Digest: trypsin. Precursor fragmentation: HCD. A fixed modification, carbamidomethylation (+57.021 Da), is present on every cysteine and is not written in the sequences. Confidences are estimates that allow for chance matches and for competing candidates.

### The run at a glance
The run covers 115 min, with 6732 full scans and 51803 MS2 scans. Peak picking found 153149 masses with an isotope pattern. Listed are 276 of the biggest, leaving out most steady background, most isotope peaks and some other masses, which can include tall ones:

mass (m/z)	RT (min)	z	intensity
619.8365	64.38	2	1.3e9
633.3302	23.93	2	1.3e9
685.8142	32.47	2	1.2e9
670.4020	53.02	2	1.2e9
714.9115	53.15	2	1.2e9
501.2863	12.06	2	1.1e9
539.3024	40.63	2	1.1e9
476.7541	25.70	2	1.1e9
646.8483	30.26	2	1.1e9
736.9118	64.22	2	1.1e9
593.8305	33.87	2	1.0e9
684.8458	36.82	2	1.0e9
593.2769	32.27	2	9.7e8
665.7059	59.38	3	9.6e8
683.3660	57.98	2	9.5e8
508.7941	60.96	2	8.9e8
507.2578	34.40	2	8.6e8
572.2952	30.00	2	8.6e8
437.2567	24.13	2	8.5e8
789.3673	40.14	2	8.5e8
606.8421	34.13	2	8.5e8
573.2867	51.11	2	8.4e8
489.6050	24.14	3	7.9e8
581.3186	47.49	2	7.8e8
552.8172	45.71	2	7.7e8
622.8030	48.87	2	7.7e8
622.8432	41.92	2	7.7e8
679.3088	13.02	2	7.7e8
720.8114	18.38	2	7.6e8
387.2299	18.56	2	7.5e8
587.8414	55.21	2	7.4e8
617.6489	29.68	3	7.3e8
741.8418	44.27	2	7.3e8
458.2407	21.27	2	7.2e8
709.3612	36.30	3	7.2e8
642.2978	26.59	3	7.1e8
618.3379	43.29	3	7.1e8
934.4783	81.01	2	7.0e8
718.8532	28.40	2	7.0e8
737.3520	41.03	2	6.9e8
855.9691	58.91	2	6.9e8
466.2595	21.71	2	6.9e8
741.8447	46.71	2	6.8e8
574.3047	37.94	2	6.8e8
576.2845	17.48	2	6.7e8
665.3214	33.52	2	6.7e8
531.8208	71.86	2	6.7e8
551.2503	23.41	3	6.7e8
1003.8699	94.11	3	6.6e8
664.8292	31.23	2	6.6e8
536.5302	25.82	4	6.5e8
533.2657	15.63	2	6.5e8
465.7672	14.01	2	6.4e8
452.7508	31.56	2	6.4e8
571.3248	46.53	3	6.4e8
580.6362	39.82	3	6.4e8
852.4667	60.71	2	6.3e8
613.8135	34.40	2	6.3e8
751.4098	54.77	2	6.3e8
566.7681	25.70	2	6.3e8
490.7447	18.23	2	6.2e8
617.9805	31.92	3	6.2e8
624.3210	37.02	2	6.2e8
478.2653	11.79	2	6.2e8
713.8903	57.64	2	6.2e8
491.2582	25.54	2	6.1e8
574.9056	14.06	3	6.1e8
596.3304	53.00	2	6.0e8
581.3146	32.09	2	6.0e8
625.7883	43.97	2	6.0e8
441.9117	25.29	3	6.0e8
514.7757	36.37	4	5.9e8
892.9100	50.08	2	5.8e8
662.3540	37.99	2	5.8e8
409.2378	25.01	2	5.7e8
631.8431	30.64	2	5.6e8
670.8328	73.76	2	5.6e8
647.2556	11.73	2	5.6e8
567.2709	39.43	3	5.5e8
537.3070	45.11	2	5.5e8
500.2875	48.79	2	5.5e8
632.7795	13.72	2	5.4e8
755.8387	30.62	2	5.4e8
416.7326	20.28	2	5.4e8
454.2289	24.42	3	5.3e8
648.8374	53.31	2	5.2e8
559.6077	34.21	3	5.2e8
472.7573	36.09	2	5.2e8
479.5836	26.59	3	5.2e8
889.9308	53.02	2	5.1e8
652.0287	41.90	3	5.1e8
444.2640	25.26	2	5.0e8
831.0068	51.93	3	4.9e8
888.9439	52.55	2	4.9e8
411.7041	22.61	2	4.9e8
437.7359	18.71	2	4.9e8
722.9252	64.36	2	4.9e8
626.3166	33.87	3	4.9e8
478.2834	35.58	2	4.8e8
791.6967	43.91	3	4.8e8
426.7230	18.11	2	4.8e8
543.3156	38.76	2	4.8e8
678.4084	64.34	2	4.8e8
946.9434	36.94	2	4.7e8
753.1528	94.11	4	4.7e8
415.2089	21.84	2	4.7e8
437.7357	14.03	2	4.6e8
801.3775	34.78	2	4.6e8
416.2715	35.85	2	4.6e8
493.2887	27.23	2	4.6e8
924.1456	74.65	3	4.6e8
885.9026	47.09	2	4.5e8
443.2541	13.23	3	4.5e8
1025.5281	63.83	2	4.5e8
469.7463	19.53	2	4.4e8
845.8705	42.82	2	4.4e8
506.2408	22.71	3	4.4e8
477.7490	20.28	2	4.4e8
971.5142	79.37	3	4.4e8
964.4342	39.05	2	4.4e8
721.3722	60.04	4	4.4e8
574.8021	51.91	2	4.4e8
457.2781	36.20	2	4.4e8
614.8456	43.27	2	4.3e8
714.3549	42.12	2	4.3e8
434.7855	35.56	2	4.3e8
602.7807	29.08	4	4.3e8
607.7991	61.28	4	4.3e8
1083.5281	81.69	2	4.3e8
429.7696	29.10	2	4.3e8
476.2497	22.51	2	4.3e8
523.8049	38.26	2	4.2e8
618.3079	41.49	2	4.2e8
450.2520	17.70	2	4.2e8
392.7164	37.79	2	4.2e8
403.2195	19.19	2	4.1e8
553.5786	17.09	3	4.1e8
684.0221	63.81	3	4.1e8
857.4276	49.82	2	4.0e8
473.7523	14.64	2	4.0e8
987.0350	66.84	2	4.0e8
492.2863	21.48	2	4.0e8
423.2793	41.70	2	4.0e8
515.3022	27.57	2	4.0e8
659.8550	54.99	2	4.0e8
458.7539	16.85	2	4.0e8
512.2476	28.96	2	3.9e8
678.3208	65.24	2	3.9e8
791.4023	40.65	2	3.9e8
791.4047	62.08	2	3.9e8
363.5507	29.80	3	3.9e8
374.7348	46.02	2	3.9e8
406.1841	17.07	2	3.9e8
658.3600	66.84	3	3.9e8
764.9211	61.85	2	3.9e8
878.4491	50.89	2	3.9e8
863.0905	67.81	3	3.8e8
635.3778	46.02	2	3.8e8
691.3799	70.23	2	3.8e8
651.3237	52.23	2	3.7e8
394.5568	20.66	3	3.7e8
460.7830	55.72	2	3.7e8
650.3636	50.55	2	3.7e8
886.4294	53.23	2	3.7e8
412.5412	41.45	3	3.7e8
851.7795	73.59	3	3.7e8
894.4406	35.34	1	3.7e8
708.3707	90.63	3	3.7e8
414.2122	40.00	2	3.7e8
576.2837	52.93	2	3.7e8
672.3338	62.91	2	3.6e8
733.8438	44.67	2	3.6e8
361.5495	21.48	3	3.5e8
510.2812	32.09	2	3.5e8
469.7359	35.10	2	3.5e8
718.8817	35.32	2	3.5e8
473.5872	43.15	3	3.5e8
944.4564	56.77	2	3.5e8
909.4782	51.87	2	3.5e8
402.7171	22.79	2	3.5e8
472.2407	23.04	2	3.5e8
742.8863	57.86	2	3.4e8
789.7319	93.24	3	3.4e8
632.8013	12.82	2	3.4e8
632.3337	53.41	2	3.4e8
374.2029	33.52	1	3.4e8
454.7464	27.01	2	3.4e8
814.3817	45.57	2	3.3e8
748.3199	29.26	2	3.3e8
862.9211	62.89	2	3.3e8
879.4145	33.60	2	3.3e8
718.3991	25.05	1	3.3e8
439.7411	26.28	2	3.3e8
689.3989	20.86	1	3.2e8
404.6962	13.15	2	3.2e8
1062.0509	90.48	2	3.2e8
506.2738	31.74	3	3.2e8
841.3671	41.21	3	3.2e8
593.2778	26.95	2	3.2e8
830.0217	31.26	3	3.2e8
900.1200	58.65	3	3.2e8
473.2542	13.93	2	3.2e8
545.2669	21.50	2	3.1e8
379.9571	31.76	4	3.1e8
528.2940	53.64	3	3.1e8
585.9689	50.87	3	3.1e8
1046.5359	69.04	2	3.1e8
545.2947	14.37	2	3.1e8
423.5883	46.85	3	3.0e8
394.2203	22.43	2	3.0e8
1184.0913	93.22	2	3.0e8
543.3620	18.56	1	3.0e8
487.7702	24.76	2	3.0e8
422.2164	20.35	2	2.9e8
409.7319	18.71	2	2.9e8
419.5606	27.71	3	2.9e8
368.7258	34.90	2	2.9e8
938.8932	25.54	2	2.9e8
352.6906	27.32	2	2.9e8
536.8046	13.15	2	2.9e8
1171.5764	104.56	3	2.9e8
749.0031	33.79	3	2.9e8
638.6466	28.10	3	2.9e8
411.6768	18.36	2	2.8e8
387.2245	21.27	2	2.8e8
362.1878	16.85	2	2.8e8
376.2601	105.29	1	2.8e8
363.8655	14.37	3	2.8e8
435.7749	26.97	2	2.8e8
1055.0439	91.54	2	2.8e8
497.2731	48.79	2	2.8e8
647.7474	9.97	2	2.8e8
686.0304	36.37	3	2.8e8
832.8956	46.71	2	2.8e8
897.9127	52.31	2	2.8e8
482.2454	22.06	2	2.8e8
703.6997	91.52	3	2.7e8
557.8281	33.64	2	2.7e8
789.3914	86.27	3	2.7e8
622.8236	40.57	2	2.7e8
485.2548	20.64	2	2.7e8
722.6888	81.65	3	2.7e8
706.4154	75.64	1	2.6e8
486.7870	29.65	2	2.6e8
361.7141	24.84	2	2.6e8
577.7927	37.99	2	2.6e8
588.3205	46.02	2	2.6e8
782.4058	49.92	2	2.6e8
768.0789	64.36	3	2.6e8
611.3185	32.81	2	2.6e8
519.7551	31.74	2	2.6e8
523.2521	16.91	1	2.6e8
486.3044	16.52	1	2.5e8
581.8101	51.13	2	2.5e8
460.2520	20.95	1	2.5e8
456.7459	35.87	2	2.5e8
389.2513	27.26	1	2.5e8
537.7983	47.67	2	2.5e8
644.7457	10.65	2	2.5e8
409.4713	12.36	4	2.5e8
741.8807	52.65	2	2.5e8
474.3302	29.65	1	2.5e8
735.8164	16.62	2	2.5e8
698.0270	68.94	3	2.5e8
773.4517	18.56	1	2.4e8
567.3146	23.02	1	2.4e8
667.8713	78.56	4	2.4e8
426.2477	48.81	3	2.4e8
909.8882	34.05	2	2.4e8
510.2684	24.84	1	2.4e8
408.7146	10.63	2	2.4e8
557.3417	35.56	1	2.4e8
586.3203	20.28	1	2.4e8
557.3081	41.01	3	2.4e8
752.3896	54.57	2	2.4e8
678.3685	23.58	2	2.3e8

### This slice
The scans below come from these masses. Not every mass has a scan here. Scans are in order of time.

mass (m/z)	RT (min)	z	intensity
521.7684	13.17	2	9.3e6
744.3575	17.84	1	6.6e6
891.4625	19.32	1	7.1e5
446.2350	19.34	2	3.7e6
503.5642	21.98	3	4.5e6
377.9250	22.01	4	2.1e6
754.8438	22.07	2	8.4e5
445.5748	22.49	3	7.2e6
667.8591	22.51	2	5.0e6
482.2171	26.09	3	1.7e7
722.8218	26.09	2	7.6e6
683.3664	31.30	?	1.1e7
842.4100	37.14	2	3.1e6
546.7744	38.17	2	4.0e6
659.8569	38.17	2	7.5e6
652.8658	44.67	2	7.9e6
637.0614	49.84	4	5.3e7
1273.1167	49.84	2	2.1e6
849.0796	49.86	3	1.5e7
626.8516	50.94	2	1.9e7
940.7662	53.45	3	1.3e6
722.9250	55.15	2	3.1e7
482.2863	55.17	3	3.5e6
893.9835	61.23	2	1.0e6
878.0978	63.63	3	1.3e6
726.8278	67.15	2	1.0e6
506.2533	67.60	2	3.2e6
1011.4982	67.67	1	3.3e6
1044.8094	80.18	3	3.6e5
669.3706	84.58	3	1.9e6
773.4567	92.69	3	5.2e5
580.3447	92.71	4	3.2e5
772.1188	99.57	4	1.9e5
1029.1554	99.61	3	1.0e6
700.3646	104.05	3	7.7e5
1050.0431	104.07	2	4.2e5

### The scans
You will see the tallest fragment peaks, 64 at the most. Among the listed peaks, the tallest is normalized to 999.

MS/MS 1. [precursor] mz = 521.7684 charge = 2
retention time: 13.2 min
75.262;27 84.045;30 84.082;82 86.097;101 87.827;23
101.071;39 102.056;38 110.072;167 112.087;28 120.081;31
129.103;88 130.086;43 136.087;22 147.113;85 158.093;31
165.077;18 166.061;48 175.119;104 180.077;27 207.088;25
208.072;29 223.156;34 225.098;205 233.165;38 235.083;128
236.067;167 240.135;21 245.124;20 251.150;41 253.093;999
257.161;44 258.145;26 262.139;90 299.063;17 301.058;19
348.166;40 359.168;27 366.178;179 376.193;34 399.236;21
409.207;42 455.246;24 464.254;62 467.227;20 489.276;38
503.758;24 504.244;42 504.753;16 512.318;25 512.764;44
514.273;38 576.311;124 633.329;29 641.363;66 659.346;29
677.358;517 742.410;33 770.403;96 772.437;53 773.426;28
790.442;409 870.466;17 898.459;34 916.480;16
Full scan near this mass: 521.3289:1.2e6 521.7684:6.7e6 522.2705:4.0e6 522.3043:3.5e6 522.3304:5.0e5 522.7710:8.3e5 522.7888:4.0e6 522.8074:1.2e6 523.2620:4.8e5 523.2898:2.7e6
Candidate peptides:
1. DHLTSLNSR 99%
Marked peaks: imm L/I = 86.10, imm H = 110.07, imm R-NH3 = 112.09, y1-NH3 = 158.09, y1 = 175.12, int. HL-CO = 223.16, a2 = 225.10, b2-H2O = 235.08, y2-NH3 = 245.12, int. HL = 251.15, b2 = 253.09, b3-H2O = 348.17, y3-NH3 = 359.17, b3 = 366.18, y3 = 376.19, y8-H2O++ = 455.25, y8++ = 464.25, b4 = 467.23, y4 = 489.28, p-H2O++ = 512.76, y5 = 576.31, y6-H2O = 659.35, y6 = 677.36, y7-H2O = 772.44, y7 = 790.44

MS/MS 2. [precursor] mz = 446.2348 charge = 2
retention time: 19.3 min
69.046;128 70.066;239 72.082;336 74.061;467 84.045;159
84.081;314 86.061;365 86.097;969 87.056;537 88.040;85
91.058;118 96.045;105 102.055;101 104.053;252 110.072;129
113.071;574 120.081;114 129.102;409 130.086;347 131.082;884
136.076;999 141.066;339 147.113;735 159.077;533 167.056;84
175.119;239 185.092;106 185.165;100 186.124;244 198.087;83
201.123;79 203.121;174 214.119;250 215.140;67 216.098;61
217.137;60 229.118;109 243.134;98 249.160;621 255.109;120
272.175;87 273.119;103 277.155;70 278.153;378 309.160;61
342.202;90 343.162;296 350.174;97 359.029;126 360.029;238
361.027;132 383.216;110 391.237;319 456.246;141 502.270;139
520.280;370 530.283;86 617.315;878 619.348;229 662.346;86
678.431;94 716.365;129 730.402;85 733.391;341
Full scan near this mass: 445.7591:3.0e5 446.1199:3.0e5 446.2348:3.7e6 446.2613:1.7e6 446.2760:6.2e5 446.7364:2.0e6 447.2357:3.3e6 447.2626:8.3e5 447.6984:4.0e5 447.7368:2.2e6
Candidate peptides:
1. GTNVELMK 99%
Marked peaks: imm V = 72.08, imm T = 74.06, imm E-H2O = 84.05, imm K-NH3 = 84.08, imm L/I = 86.10, imm N = 87.06, imm E = 102.06, imm M = 104.05, y1-H2O = 129.10, y1-NH3 = 130.09, a2 = 131.08, b2-H2O = 141.07, y1 = 147.11, b2 = 159.08, b3-H2O = 255.11, b3 = 273.12, y2 = 278.15, int. VEL = 342.20, int. NVE = 343.16, y3 = 391.24, int. NVEL = 456.25, y4-H2O = 502.27, y4 = 520.28, y5 = 619.35, y6-NH3 = 716.37, y6 = 733.39

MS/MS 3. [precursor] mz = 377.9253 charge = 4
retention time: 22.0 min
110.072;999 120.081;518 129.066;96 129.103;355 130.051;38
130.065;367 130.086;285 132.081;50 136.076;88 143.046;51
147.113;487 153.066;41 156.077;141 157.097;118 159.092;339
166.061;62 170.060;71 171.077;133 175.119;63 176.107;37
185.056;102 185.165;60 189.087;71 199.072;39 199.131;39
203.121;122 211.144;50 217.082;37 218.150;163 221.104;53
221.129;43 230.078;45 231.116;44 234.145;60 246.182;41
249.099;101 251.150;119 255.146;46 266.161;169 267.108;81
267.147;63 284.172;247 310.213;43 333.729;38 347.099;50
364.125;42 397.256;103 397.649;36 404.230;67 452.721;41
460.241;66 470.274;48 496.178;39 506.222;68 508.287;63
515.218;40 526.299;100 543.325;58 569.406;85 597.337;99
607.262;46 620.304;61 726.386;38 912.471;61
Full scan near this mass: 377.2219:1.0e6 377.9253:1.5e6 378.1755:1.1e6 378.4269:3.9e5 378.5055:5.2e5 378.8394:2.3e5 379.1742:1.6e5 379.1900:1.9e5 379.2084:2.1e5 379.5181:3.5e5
Candidate peptides:
1. TDNEHWEAEIHK 99%
Marked peaks: imm H = 110.07, y1-H2O = 129.10, y1-NH3 = 130.09, y1 = 147.11, imm W = 159.09, y4+++ = 176.11, a2 = 189.09, b2-H2O = 199.07, y3++ = 199.13, b2 = 217.08, int. DN = 230.08, int. EH-H2O = 249.10, int. IH = 251.15, y2-H2O = 266.16, int. EH = 267.11, y2-NH3 = 267.15, y2 = 284.17, y3 = 397.26, int. DNEH = 496.18, y4-H2O = 508.29, y4 = 526.30, y5 = 597.34, y6 = 726.39

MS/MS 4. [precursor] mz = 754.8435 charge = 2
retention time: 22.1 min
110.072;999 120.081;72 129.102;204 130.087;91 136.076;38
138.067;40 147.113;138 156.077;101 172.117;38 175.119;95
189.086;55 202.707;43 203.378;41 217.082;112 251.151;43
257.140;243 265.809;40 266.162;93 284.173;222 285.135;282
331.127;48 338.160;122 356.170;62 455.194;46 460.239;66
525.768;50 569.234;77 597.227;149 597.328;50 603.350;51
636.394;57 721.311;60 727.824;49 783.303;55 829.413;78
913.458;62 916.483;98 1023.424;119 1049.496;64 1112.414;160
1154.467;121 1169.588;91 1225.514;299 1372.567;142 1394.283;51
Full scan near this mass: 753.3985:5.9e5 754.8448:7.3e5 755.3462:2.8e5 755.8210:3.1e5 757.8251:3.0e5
The same neutral mass as scan 3, at another charge and at about the same time. Shared peaks include that scan's b2, y1, y2 and y5.
Candidate peptides:
1. TDNEHWEAEIHK 99%
Marked peaks: imm H = 110.07, y1-H2O = 129.10, y1-NH3 = 130.09, y1 = 147.11, a2 = 189.09, b2 = 217.08, int. IH = 251.15, y2-H2O = 266.16, y2 = 284.17, b3 = 331.13, a5 = 569.23, b5 = 597.23, y5 = 597.33, b6 = 783.30, y8 = 1049.50, b9 = 1112.41, b10 = 1225.51

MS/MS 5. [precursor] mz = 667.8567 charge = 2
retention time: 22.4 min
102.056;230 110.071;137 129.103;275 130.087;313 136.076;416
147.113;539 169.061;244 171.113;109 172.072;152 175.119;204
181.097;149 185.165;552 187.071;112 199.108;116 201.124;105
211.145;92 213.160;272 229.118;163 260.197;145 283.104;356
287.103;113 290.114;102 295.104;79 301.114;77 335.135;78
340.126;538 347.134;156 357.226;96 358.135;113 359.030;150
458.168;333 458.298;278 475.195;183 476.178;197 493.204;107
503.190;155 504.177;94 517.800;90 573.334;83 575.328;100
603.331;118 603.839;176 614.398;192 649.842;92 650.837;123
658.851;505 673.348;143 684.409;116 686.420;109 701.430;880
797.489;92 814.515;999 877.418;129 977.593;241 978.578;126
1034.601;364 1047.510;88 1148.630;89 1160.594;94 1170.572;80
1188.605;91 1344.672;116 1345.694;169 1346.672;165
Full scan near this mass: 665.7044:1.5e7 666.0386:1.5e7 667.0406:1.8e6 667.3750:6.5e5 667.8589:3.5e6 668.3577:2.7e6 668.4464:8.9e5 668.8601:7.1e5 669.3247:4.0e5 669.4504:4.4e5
Candidate peptides:
1. EGNGYISRPTLK 99%
Marked peaks: a1 = 102.06, y1-H2O = 129.10, y1-NH3 = 130.09, imm Y = 136.08, y1 = 147.11, b2-H2O = 169.06, int. PT-CO = 171.11, int. GN = 172.07, int. PT-H2O = 181.10, b2 = 187.07, int. PT = 199.11, int. IS = 201.12, y2 = 260.20, b3-H2O = 283.10, b3 = 301.11, int. NGY = 335.14, b4-H2O = 340.13, int. ISR = 357.23, b4 = 358.14, y4 = 458.30, b5-H2O = 503.19, b5-NH3 = 504.18, y9++ = 517.80, y11++ = 603.33, y5 = 614.40, p-H2O++ = 658.85, y6-NH3 = 684.41, y6 = 701.43, y7-NH3 = 797.49, y7 = 814.52, b8 = 877.42, y9 = 1034.60, y10 = 1148.63, b11 = 1188.61

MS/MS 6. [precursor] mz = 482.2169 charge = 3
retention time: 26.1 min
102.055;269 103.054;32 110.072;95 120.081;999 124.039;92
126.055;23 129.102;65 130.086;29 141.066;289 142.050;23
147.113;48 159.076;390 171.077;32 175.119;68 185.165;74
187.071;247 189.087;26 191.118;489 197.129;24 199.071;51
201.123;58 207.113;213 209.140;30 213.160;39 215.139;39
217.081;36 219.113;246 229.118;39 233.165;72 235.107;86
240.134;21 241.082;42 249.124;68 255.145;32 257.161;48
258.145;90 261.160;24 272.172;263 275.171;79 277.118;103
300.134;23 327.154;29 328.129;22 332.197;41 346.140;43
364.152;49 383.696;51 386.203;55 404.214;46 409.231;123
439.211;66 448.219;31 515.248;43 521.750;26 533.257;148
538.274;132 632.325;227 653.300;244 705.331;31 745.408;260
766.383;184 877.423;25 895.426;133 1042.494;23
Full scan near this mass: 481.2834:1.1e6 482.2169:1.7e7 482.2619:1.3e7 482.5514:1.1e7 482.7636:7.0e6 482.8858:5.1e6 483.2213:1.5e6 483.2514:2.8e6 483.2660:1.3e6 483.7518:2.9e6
Candidate peptides:
1. GEESFEIDEHPR 99%
Marked peaks: imm E = 102.06, imm H = 110.07, imm F = 120.08, a2 = 159.08, y1 = 175.12, b2 = 187.07, int. ES-CO = 189.09, int. ES-H2O = 199.07, int. ID-CO = 201.12, int. SF-CO = 207.11, int. ES = 217.08, int. ID = 229.12, int. SF = 235.11, int. FE-CO = 249.12, y2-NH3 = 255.15, y2 = 272.17, int. FE = 277.12, y5++ = 327.15, int. ESF-H2O = 346.14, int. ESF = 364.15, y6++ = 383.70, y3 = 409.23, y7-H2O++ = 439.21, y7++ = 448.22, y8++ = 521.75, y4 = 538.27, y5 = 653.30, y6 = 766.38, y7-H2O = 877.42, y7 = 895.43, y8 = 1042.49
Probably mixed in: AFLVEEQK [z=2] - y1 = 147.11, b2 = 219.11, y2 = 275.17, b3 = 332.20, y3 = 404.21, y4 = 533.26, y5 = 632.33, y6 = 745.41

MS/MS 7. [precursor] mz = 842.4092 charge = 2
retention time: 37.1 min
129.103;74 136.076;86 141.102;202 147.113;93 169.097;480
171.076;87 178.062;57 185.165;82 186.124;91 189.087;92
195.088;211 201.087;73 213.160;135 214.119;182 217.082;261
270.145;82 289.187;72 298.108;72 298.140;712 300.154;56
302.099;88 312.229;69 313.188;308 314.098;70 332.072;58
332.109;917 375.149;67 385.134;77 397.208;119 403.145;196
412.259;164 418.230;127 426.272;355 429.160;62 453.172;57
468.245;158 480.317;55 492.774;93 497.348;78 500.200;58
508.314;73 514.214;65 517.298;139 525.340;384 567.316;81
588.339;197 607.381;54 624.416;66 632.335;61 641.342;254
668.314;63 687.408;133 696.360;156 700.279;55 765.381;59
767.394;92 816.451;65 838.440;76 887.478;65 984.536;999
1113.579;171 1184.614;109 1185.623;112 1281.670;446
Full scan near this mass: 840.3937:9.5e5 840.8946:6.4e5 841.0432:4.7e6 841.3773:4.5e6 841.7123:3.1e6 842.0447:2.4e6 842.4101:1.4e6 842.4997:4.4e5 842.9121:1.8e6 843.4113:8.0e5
Candidate peptides:
1. TDDAPAEPAEVAVEAAK 99%
Marked peaks: y1-H2O = 129.10, int. AP-CO = 141.10, y1 = 147.11, int. AP = 169.10, a2 = 189.09, int. AE = 201.09, b2 = 217.08, y3 = 289.19, int. PAE = 298.14, int. AEV = 300.15, int. DDA = 302.10, b3-H2O = 314.10, b3 = 332.11, a4 = 375.15, b4-H2O = 385.13, int. PAEV = 397.21, b4 = 403.15, y4 = 418.23, int. PAEVA = 468.25, y10++ = 492.77, b5 = 500.20, y5 = 517.30, int. PAEVAV = 567.32, y6 = 588.34, y13-H2O++ = 632.34, y13++ = 641.34, y7 = 687.41, b7 = 700.28, y8 = 816.45, y9 = 887.48, y10 = 984.54, y11 = 1113.58, y12 = 1184.61, y12 M+1 = 1185.62, y13 = 1281.67

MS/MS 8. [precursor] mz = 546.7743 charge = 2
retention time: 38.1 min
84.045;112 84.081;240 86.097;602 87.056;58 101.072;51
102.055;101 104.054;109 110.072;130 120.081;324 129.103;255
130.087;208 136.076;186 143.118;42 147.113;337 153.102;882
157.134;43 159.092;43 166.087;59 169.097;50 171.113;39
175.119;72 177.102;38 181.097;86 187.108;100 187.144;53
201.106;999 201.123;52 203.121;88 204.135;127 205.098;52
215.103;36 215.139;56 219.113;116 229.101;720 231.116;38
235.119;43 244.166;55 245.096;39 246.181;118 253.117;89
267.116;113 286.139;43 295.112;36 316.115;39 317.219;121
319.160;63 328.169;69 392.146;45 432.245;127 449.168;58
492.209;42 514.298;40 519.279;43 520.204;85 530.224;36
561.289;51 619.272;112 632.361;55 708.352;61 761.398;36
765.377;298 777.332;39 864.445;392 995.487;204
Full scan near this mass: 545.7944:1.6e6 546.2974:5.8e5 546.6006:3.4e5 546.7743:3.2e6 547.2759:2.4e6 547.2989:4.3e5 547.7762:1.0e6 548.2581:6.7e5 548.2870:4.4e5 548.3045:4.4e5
Candidate peptides:
1. PMVGFEDAVK 99%
Marked peaks: imm E-H2O = 84.05, imm K-NH3 = 84.08, imm E = 102.06, imm M = 104.05, imm F = 120.08, y1-H2O = 129.10, y1-NH3 = 130.09, int. AV-CO = 143.12, y1 = 147.11, int. AV = 171.11, int. GF-CO = 177.10, a2 = 201.11, int. MV-CO = 203.12, int. GF = 205.10, b2 = 229.10, int. MV = 231.12, y2 = 246.18, int. DAV = 286.14, int. EDA = 316.12, y3 = 317.22, b3 = 328.17, int. FED = 392.15, y4 = 432.25, int. GFED = 449.17, y5 = 561.29, y6 = 708.35, y7 = 765.38, y8 = 864.45, y9 = 995.49

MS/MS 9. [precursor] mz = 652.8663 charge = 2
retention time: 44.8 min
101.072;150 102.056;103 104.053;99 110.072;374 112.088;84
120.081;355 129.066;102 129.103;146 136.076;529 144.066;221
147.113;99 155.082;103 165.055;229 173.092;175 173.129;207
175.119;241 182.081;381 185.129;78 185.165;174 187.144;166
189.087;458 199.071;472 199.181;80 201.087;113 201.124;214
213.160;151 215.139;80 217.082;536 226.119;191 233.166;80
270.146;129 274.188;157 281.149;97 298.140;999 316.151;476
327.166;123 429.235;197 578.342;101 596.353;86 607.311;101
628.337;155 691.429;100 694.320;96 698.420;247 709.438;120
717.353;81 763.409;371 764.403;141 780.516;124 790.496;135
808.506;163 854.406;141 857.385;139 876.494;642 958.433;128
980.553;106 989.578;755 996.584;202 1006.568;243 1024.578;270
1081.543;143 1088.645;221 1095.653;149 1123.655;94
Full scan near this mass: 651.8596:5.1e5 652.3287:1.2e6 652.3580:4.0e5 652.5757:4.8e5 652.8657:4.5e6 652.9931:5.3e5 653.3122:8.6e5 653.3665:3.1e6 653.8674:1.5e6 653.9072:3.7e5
Candidate peptides:
1. DTVLIRPQTVY 99%
Marked peaks: imm Q = 101.07, imm R-NH3 = 112.09, imm Y = 136.08, int. TV-CO = 173.13, y1 = 182.08, int. VL-CO = 185.17, a2 = 189.09, b2-H2O = 199.07, int. TV = 201.12, int. VL = 213.16, b2 = 217.08, int. PQ = 226.12, y2 = 281.15, b3-H2O = 298.14, b3 = 316.15, int. PQT = 327.17, b4 = 429.24, y5 = 607.31, b6 = 698.42, y6 = 763.41, y7 = 876.49, y8 = 989.58, a9 = 996.58, b9-H2O = 1006.57, b9 = 1024.58, y9 = 1088.65, a10 = 1095.65, b10 = 1123.66

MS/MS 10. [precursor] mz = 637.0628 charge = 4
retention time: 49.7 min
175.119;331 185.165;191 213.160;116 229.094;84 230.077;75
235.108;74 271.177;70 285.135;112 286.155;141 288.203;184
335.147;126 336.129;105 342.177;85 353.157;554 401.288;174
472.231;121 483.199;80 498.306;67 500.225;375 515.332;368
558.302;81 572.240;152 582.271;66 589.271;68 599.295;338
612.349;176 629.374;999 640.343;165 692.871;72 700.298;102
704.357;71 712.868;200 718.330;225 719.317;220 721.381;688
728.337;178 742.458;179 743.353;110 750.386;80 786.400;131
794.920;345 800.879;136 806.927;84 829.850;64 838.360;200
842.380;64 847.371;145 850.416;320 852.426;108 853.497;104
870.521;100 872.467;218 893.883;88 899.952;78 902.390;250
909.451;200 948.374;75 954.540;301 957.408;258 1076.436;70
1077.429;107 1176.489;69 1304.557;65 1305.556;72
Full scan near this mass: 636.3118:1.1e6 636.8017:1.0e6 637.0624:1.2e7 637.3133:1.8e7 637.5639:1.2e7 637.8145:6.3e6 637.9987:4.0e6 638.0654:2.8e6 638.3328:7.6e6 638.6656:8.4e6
Candidate peptides:
1. TNHFVEGGDFGNREDQINNLLR 99%
Marked peaks: y1 = 175.12, int. NN = 229.09, int. GGD = 230.08, y2-NH3 = 271.18, int. HF = 285.14, y2 = 288.20, b3-H2O = 335.15, b3-NH3 = 336.13, int. INN = 342.18, b3 = 353.16, y3 = 401.29, a4 = 472.23, b4-NH3 = 483.20, y4-NH3 = 498.31, b4 = 500.23, y4 = 515.33, b5-NH3 = 582.27, b5 = 599.30, y5-NH3 = 612.35, y5 = 629.37, y11++ = 692.87, y12-NH3++ = 712.87, y12++ = 721.38, b6 = 728.34, y6 = 742.46, y13-NH3++ = 786.40, y13++ = 794.92, b15-NH3++ = 829.85, b15++ = 838.36, b8 = 842.38, y14++ = 852.43, y7-NH3 = 853.50, y7 = 870.52, b16-NH3++ = 893.88, b16++ = 902.39, y16++ = 909.45, b9 = 957.41

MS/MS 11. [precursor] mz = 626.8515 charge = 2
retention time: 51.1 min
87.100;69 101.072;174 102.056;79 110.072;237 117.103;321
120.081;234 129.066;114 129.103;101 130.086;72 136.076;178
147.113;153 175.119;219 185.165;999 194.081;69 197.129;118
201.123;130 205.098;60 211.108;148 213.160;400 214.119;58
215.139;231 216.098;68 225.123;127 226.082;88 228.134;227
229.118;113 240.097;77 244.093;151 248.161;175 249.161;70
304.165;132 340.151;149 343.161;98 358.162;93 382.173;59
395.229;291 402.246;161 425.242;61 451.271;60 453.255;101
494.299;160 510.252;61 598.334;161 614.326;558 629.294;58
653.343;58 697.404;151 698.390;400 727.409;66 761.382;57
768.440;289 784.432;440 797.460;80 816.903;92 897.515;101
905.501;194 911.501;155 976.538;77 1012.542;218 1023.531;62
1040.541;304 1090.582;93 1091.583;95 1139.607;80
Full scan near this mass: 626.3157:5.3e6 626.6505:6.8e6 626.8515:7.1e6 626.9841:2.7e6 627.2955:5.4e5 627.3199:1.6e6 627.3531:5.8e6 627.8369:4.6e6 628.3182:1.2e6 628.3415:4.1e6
Candidate peptides:
1. IVENVGFVFTK 99%
Marked peaks: imm E = 102.06, imm F = 120.08, y1-H2O = 129.10, y1-NH3 = 130.09, y1 = 147.11, a2 = 185.17, b2 = 213.16, y2 = 248.16, int. VGF = 304.17, int. VEN = 343.16, y3 = 395.23, y4 = 494.30, y6 = 698.39, y7 = 797.46, y8 = 911.50, y9 = 1040.54, y10 = 1139.61

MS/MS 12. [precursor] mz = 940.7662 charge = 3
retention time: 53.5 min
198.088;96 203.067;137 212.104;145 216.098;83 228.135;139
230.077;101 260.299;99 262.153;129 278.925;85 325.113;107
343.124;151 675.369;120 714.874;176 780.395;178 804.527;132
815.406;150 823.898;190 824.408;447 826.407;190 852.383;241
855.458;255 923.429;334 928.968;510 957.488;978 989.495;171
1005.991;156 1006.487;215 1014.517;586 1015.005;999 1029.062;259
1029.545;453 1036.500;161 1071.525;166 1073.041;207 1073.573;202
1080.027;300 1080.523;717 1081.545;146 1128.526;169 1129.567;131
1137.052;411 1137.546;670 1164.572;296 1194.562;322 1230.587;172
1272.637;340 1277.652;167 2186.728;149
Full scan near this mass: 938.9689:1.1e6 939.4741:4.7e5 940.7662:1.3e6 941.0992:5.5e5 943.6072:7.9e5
Candidate peptides:
1. GTSDADNMNGPLSMRPGEESVGPMTLR picked at isotope +1 80%
2. GTSDADNMN[+0.9840]GPLSMRPGEESVGPMTLR 10%
Marked peaks, taking the likeliest candidate: b4-H2O = 343.12, y13++ = 714.87, y14++ = 780.40, y15-NH3++ = 815.41, y15++ = 823.90, y17++ = 928.97, y18++ = 957.49, y9 = 989.50, y19-NH3++ = 1005.99, y19-NH3++ M+1 = 1006.49, y19++ = 1014.52, y20-NH3++ = 1071.53, y20++ = 1080.03, y20++ M+1 = 1080.52, y21-NH3++ = 1128.53, y21++ = 1137.05, y21++ M+1 = 1137.55, y22++ = 1194.56, y12 = 1272.64

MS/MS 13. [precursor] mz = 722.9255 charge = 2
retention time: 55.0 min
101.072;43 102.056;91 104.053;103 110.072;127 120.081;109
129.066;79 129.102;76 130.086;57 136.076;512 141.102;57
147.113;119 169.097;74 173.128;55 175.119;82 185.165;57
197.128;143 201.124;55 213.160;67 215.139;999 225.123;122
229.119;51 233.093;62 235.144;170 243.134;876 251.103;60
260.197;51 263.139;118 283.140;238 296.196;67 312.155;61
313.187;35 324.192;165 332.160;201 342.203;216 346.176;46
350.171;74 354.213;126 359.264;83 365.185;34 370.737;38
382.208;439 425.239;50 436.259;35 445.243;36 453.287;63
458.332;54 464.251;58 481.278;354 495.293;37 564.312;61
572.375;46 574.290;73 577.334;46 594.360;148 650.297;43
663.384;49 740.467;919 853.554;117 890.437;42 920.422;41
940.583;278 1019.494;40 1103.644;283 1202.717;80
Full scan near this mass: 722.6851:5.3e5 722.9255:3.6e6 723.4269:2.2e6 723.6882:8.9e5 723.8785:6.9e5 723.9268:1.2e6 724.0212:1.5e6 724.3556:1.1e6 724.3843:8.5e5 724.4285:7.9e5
Candidate peptides:
1. EIVYSIPANVVIK 99%
Marked peaks: a1 = 102.06, y1-H2O = 129.10, y1-NH3 = 130.09, imm Y = 136.08, int. PA-CO = 141.10, y1 = 147.11, int. PA = 169.10, int. SI-CO = 173.13, int. IV-CO = 185.17, int. SI = 201.12, int. IV = 213.16, a2 = 215.14, b2-H2O = 225.12, int. YS-H2O = 233.09, int. VY-CO = 235.14, b2 = 243.13, int. YS = 251.10, y2 = 260.20, int. VY = 263.14, int. PAN = 283.14, int. NVV = 313.19, b3-H2O = 324.19, int. VYS-H2O = 332.16, b3 = 342.20, int. VYS = 350.17, y3 = 359.26, y7++ = 370.74, int. PANV = 382.21, y4 = 458.33, int. PANVV = 481.28, y5 = 572.38, b5-H2O = 574.29, int. PANVVI = 594.36, y7 = 740.47, y8 = 853.55, y9 = 940.58, y10 = 1103.64, y11 = 1202.72

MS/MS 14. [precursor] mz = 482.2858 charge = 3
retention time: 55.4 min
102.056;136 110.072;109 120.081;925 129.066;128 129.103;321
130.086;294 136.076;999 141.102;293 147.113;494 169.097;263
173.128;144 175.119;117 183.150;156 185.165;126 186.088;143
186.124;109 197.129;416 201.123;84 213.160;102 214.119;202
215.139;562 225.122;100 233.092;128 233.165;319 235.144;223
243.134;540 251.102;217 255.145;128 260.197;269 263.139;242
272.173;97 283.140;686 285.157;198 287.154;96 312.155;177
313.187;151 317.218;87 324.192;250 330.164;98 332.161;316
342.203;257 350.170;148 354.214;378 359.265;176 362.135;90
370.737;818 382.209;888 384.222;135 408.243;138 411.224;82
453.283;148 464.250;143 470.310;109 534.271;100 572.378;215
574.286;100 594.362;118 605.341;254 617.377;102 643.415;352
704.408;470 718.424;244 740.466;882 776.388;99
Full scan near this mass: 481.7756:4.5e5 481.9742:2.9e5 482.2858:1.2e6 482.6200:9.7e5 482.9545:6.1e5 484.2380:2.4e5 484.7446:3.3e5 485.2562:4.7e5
Same neutral mass as scan 13, in a different charge state and at about the same time. Recurring here: scan 13's b2, b3, y1, y2, y3, y5, y7 and y7++.
Candidate peptides:
1. EIVYSIPANVVIK 99%
Marked peaks: a1 = 102.06, y1-H2O = 129.10, y1-NH3 = 130.09, imm Y = 136.08, y1 = 147.11, a2 = 215.14, b2-H2O = 225.12, b2 = 243.13, y2 = 260.20, int. PAN = 283.14, int. ANV = 285.16, int. NVV = 313.19, b3-H2O = 324.19, int. VYS-H2O = 332.16, b3 = 342.20, int. VYS = 350.17, y3 = 359.27, y7++ = 370.74, int. PANV = 382.21, int. ANVV = 384.22, y5 = 572.38, b5-H2O = 574.29, int. PANVVI = 594.36, y6 = 643.42, y7 = 740.47

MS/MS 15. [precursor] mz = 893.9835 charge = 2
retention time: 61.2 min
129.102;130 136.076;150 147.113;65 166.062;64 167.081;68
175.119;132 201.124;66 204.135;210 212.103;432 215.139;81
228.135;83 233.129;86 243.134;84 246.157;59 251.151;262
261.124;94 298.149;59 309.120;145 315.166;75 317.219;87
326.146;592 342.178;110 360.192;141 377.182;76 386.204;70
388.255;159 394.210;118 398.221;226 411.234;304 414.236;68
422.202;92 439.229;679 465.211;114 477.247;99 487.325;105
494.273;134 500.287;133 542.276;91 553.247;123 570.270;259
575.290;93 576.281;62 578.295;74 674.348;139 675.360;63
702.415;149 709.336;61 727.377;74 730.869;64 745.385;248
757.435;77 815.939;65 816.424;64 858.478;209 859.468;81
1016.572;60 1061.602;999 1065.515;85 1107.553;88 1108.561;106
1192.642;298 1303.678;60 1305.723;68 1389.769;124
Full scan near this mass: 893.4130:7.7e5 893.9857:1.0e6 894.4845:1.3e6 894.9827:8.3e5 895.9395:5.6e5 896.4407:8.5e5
Candidate peptides:
1. GVPNNLMPYVSQVAIGK 99%
Marked peaks: a2 = 129.10, imm Y = 136.08, y1 = 147.11, y2 = 204.14, int. VSQ = 315.17, y3 = 317.22, int. PNN = 326.15, int. NNL = 342.18, int. PYV = 360.19, int. SQVA = 386.20, y4 = 388.26, int. VSQV = 414.24, int. PNNL = 439.23, b5-NH3 = 465.21, y5 = 487.33, int. PNNLM = 570.27, b6-NH3 = 578.30, int. PYVSQV = 674.35, y7 = 702.42, b7-NH3 = 709.34, y15++ = 815.94, y10 = 1061.60, y11 = 1192.64, y12 = 1305.72

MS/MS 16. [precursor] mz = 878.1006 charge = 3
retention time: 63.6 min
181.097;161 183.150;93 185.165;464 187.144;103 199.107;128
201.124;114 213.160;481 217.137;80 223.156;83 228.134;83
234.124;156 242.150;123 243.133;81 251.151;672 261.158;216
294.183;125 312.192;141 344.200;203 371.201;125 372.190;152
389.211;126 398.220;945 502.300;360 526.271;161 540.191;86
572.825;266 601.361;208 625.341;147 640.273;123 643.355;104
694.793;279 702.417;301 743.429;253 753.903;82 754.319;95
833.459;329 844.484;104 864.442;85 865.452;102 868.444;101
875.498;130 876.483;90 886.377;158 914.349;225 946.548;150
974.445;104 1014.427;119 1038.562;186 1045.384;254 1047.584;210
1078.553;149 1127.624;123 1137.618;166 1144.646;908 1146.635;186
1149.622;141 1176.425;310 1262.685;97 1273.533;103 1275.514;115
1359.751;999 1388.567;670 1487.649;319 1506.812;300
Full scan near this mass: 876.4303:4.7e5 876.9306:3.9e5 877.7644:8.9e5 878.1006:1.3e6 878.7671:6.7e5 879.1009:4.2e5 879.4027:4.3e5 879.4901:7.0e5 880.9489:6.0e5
Candidate peptides:
1. VLMMCNHQSTADVPTLMTVLQNK picked at isotope +1 99%
Marked peaks: int. PT-H2O = 181.10, a2 = 185.17, int. PT = 199.11, int. TV = 201.12, b2 = 213.16, int. LQ = 242.15, y2 = 261.16, int. PTL-H2O = 294.18, int. PTL = 312.19, b3 = 344.20, y3-NH3 = 372.19, y3 = 389.21, y4 = 502.30, y10++ = 572.83, y5 = 601.36, int. PTLMTV = 643.36, b12++ = 694.79, y6 = 702.42, y7 = 833.46, y16-H2O++ = 864.44, b7 = 886.38, y8 = 946.55, b8 = 1014.43, y9 = 1047.58, y10-NH3 = 1127.62, y10 = 1144.65, b11 = 1273.53, b12 = 1388.57, b13 = 1487.65

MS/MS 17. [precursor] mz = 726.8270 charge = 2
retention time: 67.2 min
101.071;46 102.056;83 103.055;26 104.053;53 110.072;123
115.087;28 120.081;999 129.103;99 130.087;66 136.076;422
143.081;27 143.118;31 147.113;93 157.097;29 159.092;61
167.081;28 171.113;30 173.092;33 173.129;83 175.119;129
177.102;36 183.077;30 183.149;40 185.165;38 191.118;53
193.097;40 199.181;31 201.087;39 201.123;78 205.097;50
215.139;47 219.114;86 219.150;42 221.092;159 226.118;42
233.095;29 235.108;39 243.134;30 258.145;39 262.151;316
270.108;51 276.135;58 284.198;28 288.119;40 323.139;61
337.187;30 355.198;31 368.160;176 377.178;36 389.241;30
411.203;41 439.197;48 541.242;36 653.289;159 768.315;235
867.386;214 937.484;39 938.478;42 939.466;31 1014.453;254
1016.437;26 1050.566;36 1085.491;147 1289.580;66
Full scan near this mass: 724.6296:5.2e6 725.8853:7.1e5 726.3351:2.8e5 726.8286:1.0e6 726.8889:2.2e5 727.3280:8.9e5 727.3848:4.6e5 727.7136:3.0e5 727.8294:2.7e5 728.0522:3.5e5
Candidate peptides:
1. YGFAFVDFEDSR 99%
Marked peaks: imm E = 102.06, imm F = 120.08, imm Y = 136.08, y1 = 175.12, int. GF-CO = 177.10, int. FA-CO = 191.12, a2 = 193.10, int. GF = 205.10, int. FA = 219.11, b2 = 221.09, y2 = 262.15, int. GFA = 276.14, b3 = 368.16, y3 = 377.18, a4 = 411.20, b4 = 439.20, y5 = 653.29, y6 = 768.32, y7 = 867.39, y8 = 1014.45, y9 = 1085.49, y11 = 1289.58

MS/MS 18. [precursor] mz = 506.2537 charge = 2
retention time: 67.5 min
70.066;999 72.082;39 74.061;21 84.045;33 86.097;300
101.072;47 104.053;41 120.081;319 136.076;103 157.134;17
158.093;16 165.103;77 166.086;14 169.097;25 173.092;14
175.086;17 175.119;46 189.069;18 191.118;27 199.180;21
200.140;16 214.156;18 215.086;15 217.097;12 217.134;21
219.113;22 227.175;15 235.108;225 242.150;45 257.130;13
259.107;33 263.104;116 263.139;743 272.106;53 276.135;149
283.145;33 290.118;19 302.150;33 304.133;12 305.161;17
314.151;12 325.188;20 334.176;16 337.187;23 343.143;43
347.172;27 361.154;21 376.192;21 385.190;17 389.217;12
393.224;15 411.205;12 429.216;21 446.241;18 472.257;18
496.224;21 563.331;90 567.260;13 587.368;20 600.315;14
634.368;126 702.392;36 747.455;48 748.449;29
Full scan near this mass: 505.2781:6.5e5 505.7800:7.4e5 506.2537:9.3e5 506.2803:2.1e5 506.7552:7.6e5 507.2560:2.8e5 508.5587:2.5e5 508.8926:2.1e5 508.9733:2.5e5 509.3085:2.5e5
Candidate peptides:
1. FQIGMTAPF 99%
Marked peaks: imm P = 70.07, imm T = 74.06, imm Q-NH3 = 84.05, imm L/I = 86.10, imm Q = 101.07, imm M = 104.05, imm F = 120.08, y1 = 166.09, int. AP = 169.10, int. TA = 173.09, int. GM = 189.07, int. QI-CO = 214.16, int. QI = 242.15, b2-NH3 = 259.11, y2 = 263.14, int. GMT-H2O = 272.11, b2 = 276.14, int. GMT = 290.12, int. MTA = 304.13, y3 = 334.18, int. GMTA = 361.15, b3 = 389.22, b4-NH3 = 429.22, b4 = 446.24

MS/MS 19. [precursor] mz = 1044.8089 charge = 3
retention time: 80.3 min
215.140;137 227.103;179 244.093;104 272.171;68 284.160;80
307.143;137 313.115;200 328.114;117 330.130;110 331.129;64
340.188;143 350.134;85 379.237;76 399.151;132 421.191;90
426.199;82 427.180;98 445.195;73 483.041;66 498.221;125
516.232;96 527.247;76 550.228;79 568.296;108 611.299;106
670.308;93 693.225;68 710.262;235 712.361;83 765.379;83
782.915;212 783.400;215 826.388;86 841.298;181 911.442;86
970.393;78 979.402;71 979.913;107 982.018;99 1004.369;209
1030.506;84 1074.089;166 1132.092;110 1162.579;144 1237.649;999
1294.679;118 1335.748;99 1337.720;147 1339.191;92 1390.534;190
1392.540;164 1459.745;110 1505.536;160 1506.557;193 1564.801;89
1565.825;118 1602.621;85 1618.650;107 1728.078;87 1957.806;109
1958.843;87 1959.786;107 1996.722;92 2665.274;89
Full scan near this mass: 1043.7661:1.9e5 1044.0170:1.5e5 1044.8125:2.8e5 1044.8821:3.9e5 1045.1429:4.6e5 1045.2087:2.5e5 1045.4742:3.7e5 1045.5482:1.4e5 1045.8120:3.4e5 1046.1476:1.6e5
Candidate peptides:
1. SVEEALTAFVQPELLDGSNQYMCENCK 90%
Marked peaks: y2 = 307.14, int. EEA = 330.13, int. PEL = 340.19, y3 = 421.19, b4-H2O = 427.18, b4 = 445.20, b5-H2O = 498.22, b5 = 516.23, y4 = 550.23, int. PELLD = 568.30, b6-H2O = 611.30, y5-NH3 = 693.23, y5 = 710.26, b7-H2O = 712.36, b8-H2O = 783.40, y6 = 841.30, y16-H2O++ = 970.39, y16++ = 979.40, y7 = 1004.37, y11 = 1390.53, y12 = 1505.54, y13 = 1618.65, y16 = 1957.81

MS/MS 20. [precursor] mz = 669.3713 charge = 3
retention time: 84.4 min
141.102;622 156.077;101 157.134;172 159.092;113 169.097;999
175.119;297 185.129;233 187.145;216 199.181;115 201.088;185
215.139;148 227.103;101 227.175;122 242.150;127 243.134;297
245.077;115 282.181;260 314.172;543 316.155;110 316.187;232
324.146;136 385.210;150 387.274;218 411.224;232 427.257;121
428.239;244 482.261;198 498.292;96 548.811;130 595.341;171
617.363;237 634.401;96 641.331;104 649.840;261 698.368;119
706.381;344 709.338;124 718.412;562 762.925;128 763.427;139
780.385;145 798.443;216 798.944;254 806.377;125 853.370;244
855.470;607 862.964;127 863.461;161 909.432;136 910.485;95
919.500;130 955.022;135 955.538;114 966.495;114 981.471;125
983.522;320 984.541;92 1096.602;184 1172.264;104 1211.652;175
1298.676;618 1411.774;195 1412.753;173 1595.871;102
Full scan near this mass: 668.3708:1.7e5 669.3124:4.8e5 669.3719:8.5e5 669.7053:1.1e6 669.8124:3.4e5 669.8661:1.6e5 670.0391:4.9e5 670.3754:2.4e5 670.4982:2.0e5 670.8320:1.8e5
Candidate peptides: unknown

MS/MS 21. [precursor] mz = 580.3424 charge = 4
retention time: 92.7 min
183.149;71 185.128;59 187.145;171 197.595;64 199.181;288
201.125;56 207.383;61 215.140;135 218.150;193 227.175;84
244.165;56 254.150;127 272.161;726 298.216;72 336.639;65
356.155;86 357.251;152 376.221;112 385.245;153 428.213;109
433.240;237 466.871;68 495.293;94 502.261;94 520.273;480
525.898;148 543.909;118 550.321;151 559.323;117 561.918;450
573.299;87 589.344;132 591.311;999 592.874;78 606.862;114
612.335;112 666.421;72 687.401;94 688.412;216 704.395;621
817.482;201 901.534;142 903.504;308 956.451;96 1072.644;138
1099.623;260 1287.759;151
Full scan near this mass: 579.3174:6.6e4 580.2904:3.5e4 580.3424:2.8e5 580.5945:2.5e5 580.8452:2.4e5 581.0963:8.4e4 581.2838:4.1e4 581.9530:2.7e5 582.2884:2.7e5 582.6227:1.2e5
Candidate peptides:
1. TGLIPLAHGLVSAGLTLIASGGTAK 99%
Marked peaks: int. LA = 185.13, int. LT-CO = 187.15, int. LI-CO = 199.18, y2-NH3 = 201.13, int. LT = 215.14, y2 = 218.15, int. LI = 227.18, a3 = 244.17, b3-H2O = 254.15, b3 = 272.16, int. LIA = 298.22, a4 = 357.25, y4 = 376.22, b4 = 385.25, y5 = 433.24, y6-H2O = 502.26, y6 = 520.27, y7-H2O = 573.30, int. PLAHGL = 589.34, y7 = 591.31, b13-H2O++ = 606.86, b7 = 666.42, y8 = 704.40, y9 = 817.48, b11 = 1072.64, b14 = 1287.76

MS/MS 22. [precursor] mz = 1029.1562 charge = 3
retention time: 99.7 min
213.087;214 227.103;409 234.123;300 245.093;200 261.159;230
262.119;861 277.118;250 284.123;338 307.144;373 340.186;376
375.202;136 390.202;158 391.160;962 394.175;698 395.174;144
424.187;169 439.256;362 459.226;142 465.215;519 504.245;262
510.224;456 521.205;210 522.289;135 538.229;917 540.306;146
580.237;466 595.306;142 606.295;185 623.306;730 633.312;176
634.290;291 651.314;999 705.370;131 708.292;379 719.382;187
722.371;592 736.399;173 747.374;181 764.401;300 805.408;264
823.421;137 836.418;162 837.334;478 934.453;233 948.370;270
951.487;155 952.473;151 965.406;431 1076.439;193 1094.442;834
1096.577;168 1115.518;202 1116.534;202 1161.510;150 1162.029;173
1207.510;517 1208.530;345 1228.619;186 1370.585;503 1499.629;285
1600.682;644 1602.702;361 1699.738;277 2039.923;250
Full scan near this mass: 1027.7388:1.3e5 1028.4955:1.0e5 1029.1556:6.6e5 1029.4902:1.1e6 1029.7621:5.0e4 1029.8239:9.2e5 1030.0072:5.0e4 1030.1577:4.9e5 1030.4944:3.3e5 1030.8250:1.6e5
Candidate peptides:
1. NFEFLIPDAPELVTEYLEQEQDASCK 99%
Marked peaks: int. PD = 213.09, int. PE = 227.10, a2 = 234.12, b2-NH3 = 245.09, int. FL = 261.16, b2 = 262.12, int. FE = 277.12, int. PDA = 284.12, y2 = 307.14, int. PEL = 340.19, int. EFL = 390.20, b3 = 391.16, y3 = 394.18, int. FEF = 424.19, int. LIPD = 439.26, y4 = 465.22, b4-NH3 = 521.21, b4 = 538.23, int. PELVT = 540.31, y5 = 580.24, int. PDAPEL = 623.31, b5-H2O = 633.31, b5-NH3 = 634.29, b5 = 651.31, y6 = 708.29, a6 = 736.40, b6-NH3 = 747.37, b6 = 764.40, y7 = 837.33, y8-NH3 = 948.37, y8 = 965.41, y9-H2O = 1076.44, y9 = 1094.44, y20++ = 1161.51, y10 = 1207.51, y11 = 1370.59, y12 = 1499.63, y13 = 1600.68, y14 = 1699.74

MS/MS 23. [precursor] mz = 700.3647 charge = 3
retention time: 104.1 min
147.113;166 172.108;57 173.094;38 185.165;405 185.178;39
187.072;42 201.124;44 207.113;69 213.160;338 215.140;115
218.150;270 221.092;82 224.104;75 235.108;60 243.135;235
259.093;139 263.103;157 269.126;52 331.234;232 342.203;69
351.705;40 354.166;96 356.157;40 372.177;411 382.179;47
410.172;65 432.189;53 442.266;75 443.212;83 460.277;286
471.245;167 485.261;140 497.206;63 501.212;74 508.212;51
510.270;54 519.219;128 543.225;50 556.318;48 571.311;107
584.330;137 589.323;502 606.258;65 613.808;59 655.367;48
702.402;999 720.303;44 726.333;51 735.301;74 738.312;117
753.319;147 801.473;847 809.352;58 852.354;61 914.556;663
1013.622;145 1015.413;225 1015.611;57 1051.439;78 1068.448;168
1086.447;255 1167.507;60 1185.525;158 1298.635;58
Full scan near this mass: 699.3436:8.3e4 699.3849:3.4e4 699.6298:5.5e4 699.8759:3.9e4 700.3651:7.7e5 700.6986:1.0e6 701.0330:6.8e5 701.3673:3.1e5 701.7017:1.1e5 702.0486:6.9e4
Candidate peptides:
1. YGGPGSSFFDAVLVIEELAK 99%
Marked peaks: y1 = 147.11, int. VL-CO = 185.17, int. DA = 187.07, y2-NH3 = 201.12, int. SF-CO = 207.11, int. VL = 213.16, int. IE-CO = 215.14, y2 = 218.15, b2 = 221.09, int. SF = 235.11, int. IE = 243.14, int. EE = 259.09, int. FD = 263.10, int. GGPG = 269.13, y3 = 331.23, int. VIE = 342.20, y6++ = 351.71, int. IEE-H2O = 354.17, int. IEE = 372.18, int. SFF = 382.18, int. FFD = 410.17, b5 = 432.19, y4-H2O = 442.27, int. EELA = 443.21, y4 = 460.28, int. VIEE = 471.25, int. IEEL = 485.26, int. SFFD = 497.21, b6-H2O = 501.21, b6 = 519.22, y5-H2O = 571.31, y5 = 589.32, b7 = 606.26, y6 = 702.40, b8-H2O = 735.30, b8 = 753.32, y7 = 801.47, y8 = 914.56, y9 = 1013.62, b10 = 1015.41, b11-H2O = 1068.45, b11 = 1086.45, b12-H2O = 1167.51, b12 = 1185.53

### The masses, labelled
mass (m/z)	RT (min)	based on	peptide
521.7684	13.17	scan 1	DHLTSLNSR
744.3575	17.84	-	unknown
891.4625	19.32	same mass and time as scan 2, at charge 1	GTNVELMK
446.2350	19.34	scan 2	GTNVELMK
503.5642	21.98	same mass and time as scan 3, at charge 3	TDNEHWEAEIHK
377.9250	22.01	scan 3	TDNEHWEAEIHK
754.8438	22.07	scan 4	TDNEHWEAEIHK
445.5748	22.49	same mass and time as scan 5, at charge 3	EGNGYISRPTLK
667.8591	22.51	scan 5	EGNGYISRPTLK
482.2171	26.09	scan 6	GEESFEIDEHPR
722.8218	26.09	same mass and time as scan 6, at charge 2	GEESFEIDEHPR
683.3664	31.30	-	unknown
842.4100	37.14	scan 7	TDDAPAEPAEVAVEAAK
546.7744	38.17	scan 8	PMVGFEDAVK
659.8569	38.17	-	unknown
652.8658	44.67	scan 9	DTVLIRPQTVY
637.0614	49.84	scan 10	TNHFVEGGDFGNREDQINNLLR
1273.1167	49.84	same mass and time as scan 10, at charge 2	TNHFVEGGDFGNREDQINNLLR
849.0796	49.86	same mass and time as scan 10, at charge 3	TNHFVEGGDFGNREDQINNLLR
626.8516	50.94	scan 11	IVENVGFVFTK
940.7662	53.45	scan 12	GTSDADNMNGPLSMRPGEESVGPMTLR picked at isotope +1 (uncertain)
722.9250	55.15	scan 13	EIVYSIPANVVIK
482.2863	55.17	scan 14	EIVYSIPANVVIK
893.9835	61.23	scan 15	GVPNNLMPYVSQVAIGK
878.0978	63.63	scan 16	VLMMCNHQSTADVPTLMTVLQNK picked at isotope +1
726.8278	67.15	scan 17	YGFAFVDFEDSR
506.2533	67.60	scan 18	FQIGMTAPF
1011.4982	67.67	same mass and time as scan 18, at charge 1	FQIGMTAPF
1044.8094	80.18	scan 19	SVEEALTAFVQPELLDGSNQYMCENCK
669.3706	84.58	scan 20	unknown
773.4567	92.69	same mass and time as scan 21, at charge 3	TGLIPLAHGLVSAGLTLIASGGTAK
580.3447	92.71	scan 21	TGLIPLAHGLVSAGLTLIASGGTAK
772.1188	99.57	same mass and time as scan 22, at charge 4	NFEFLIPDAPELVTEYLEQEQDASCK
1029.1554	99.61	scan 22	NFEFLIPDAPELVTEYLEQEQDASCK
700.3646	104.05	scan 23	YGGPGSSFFDAVLVIEELAK
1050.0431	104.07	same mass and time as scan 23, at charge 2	YGGPGSSFFDAVLVIEELAK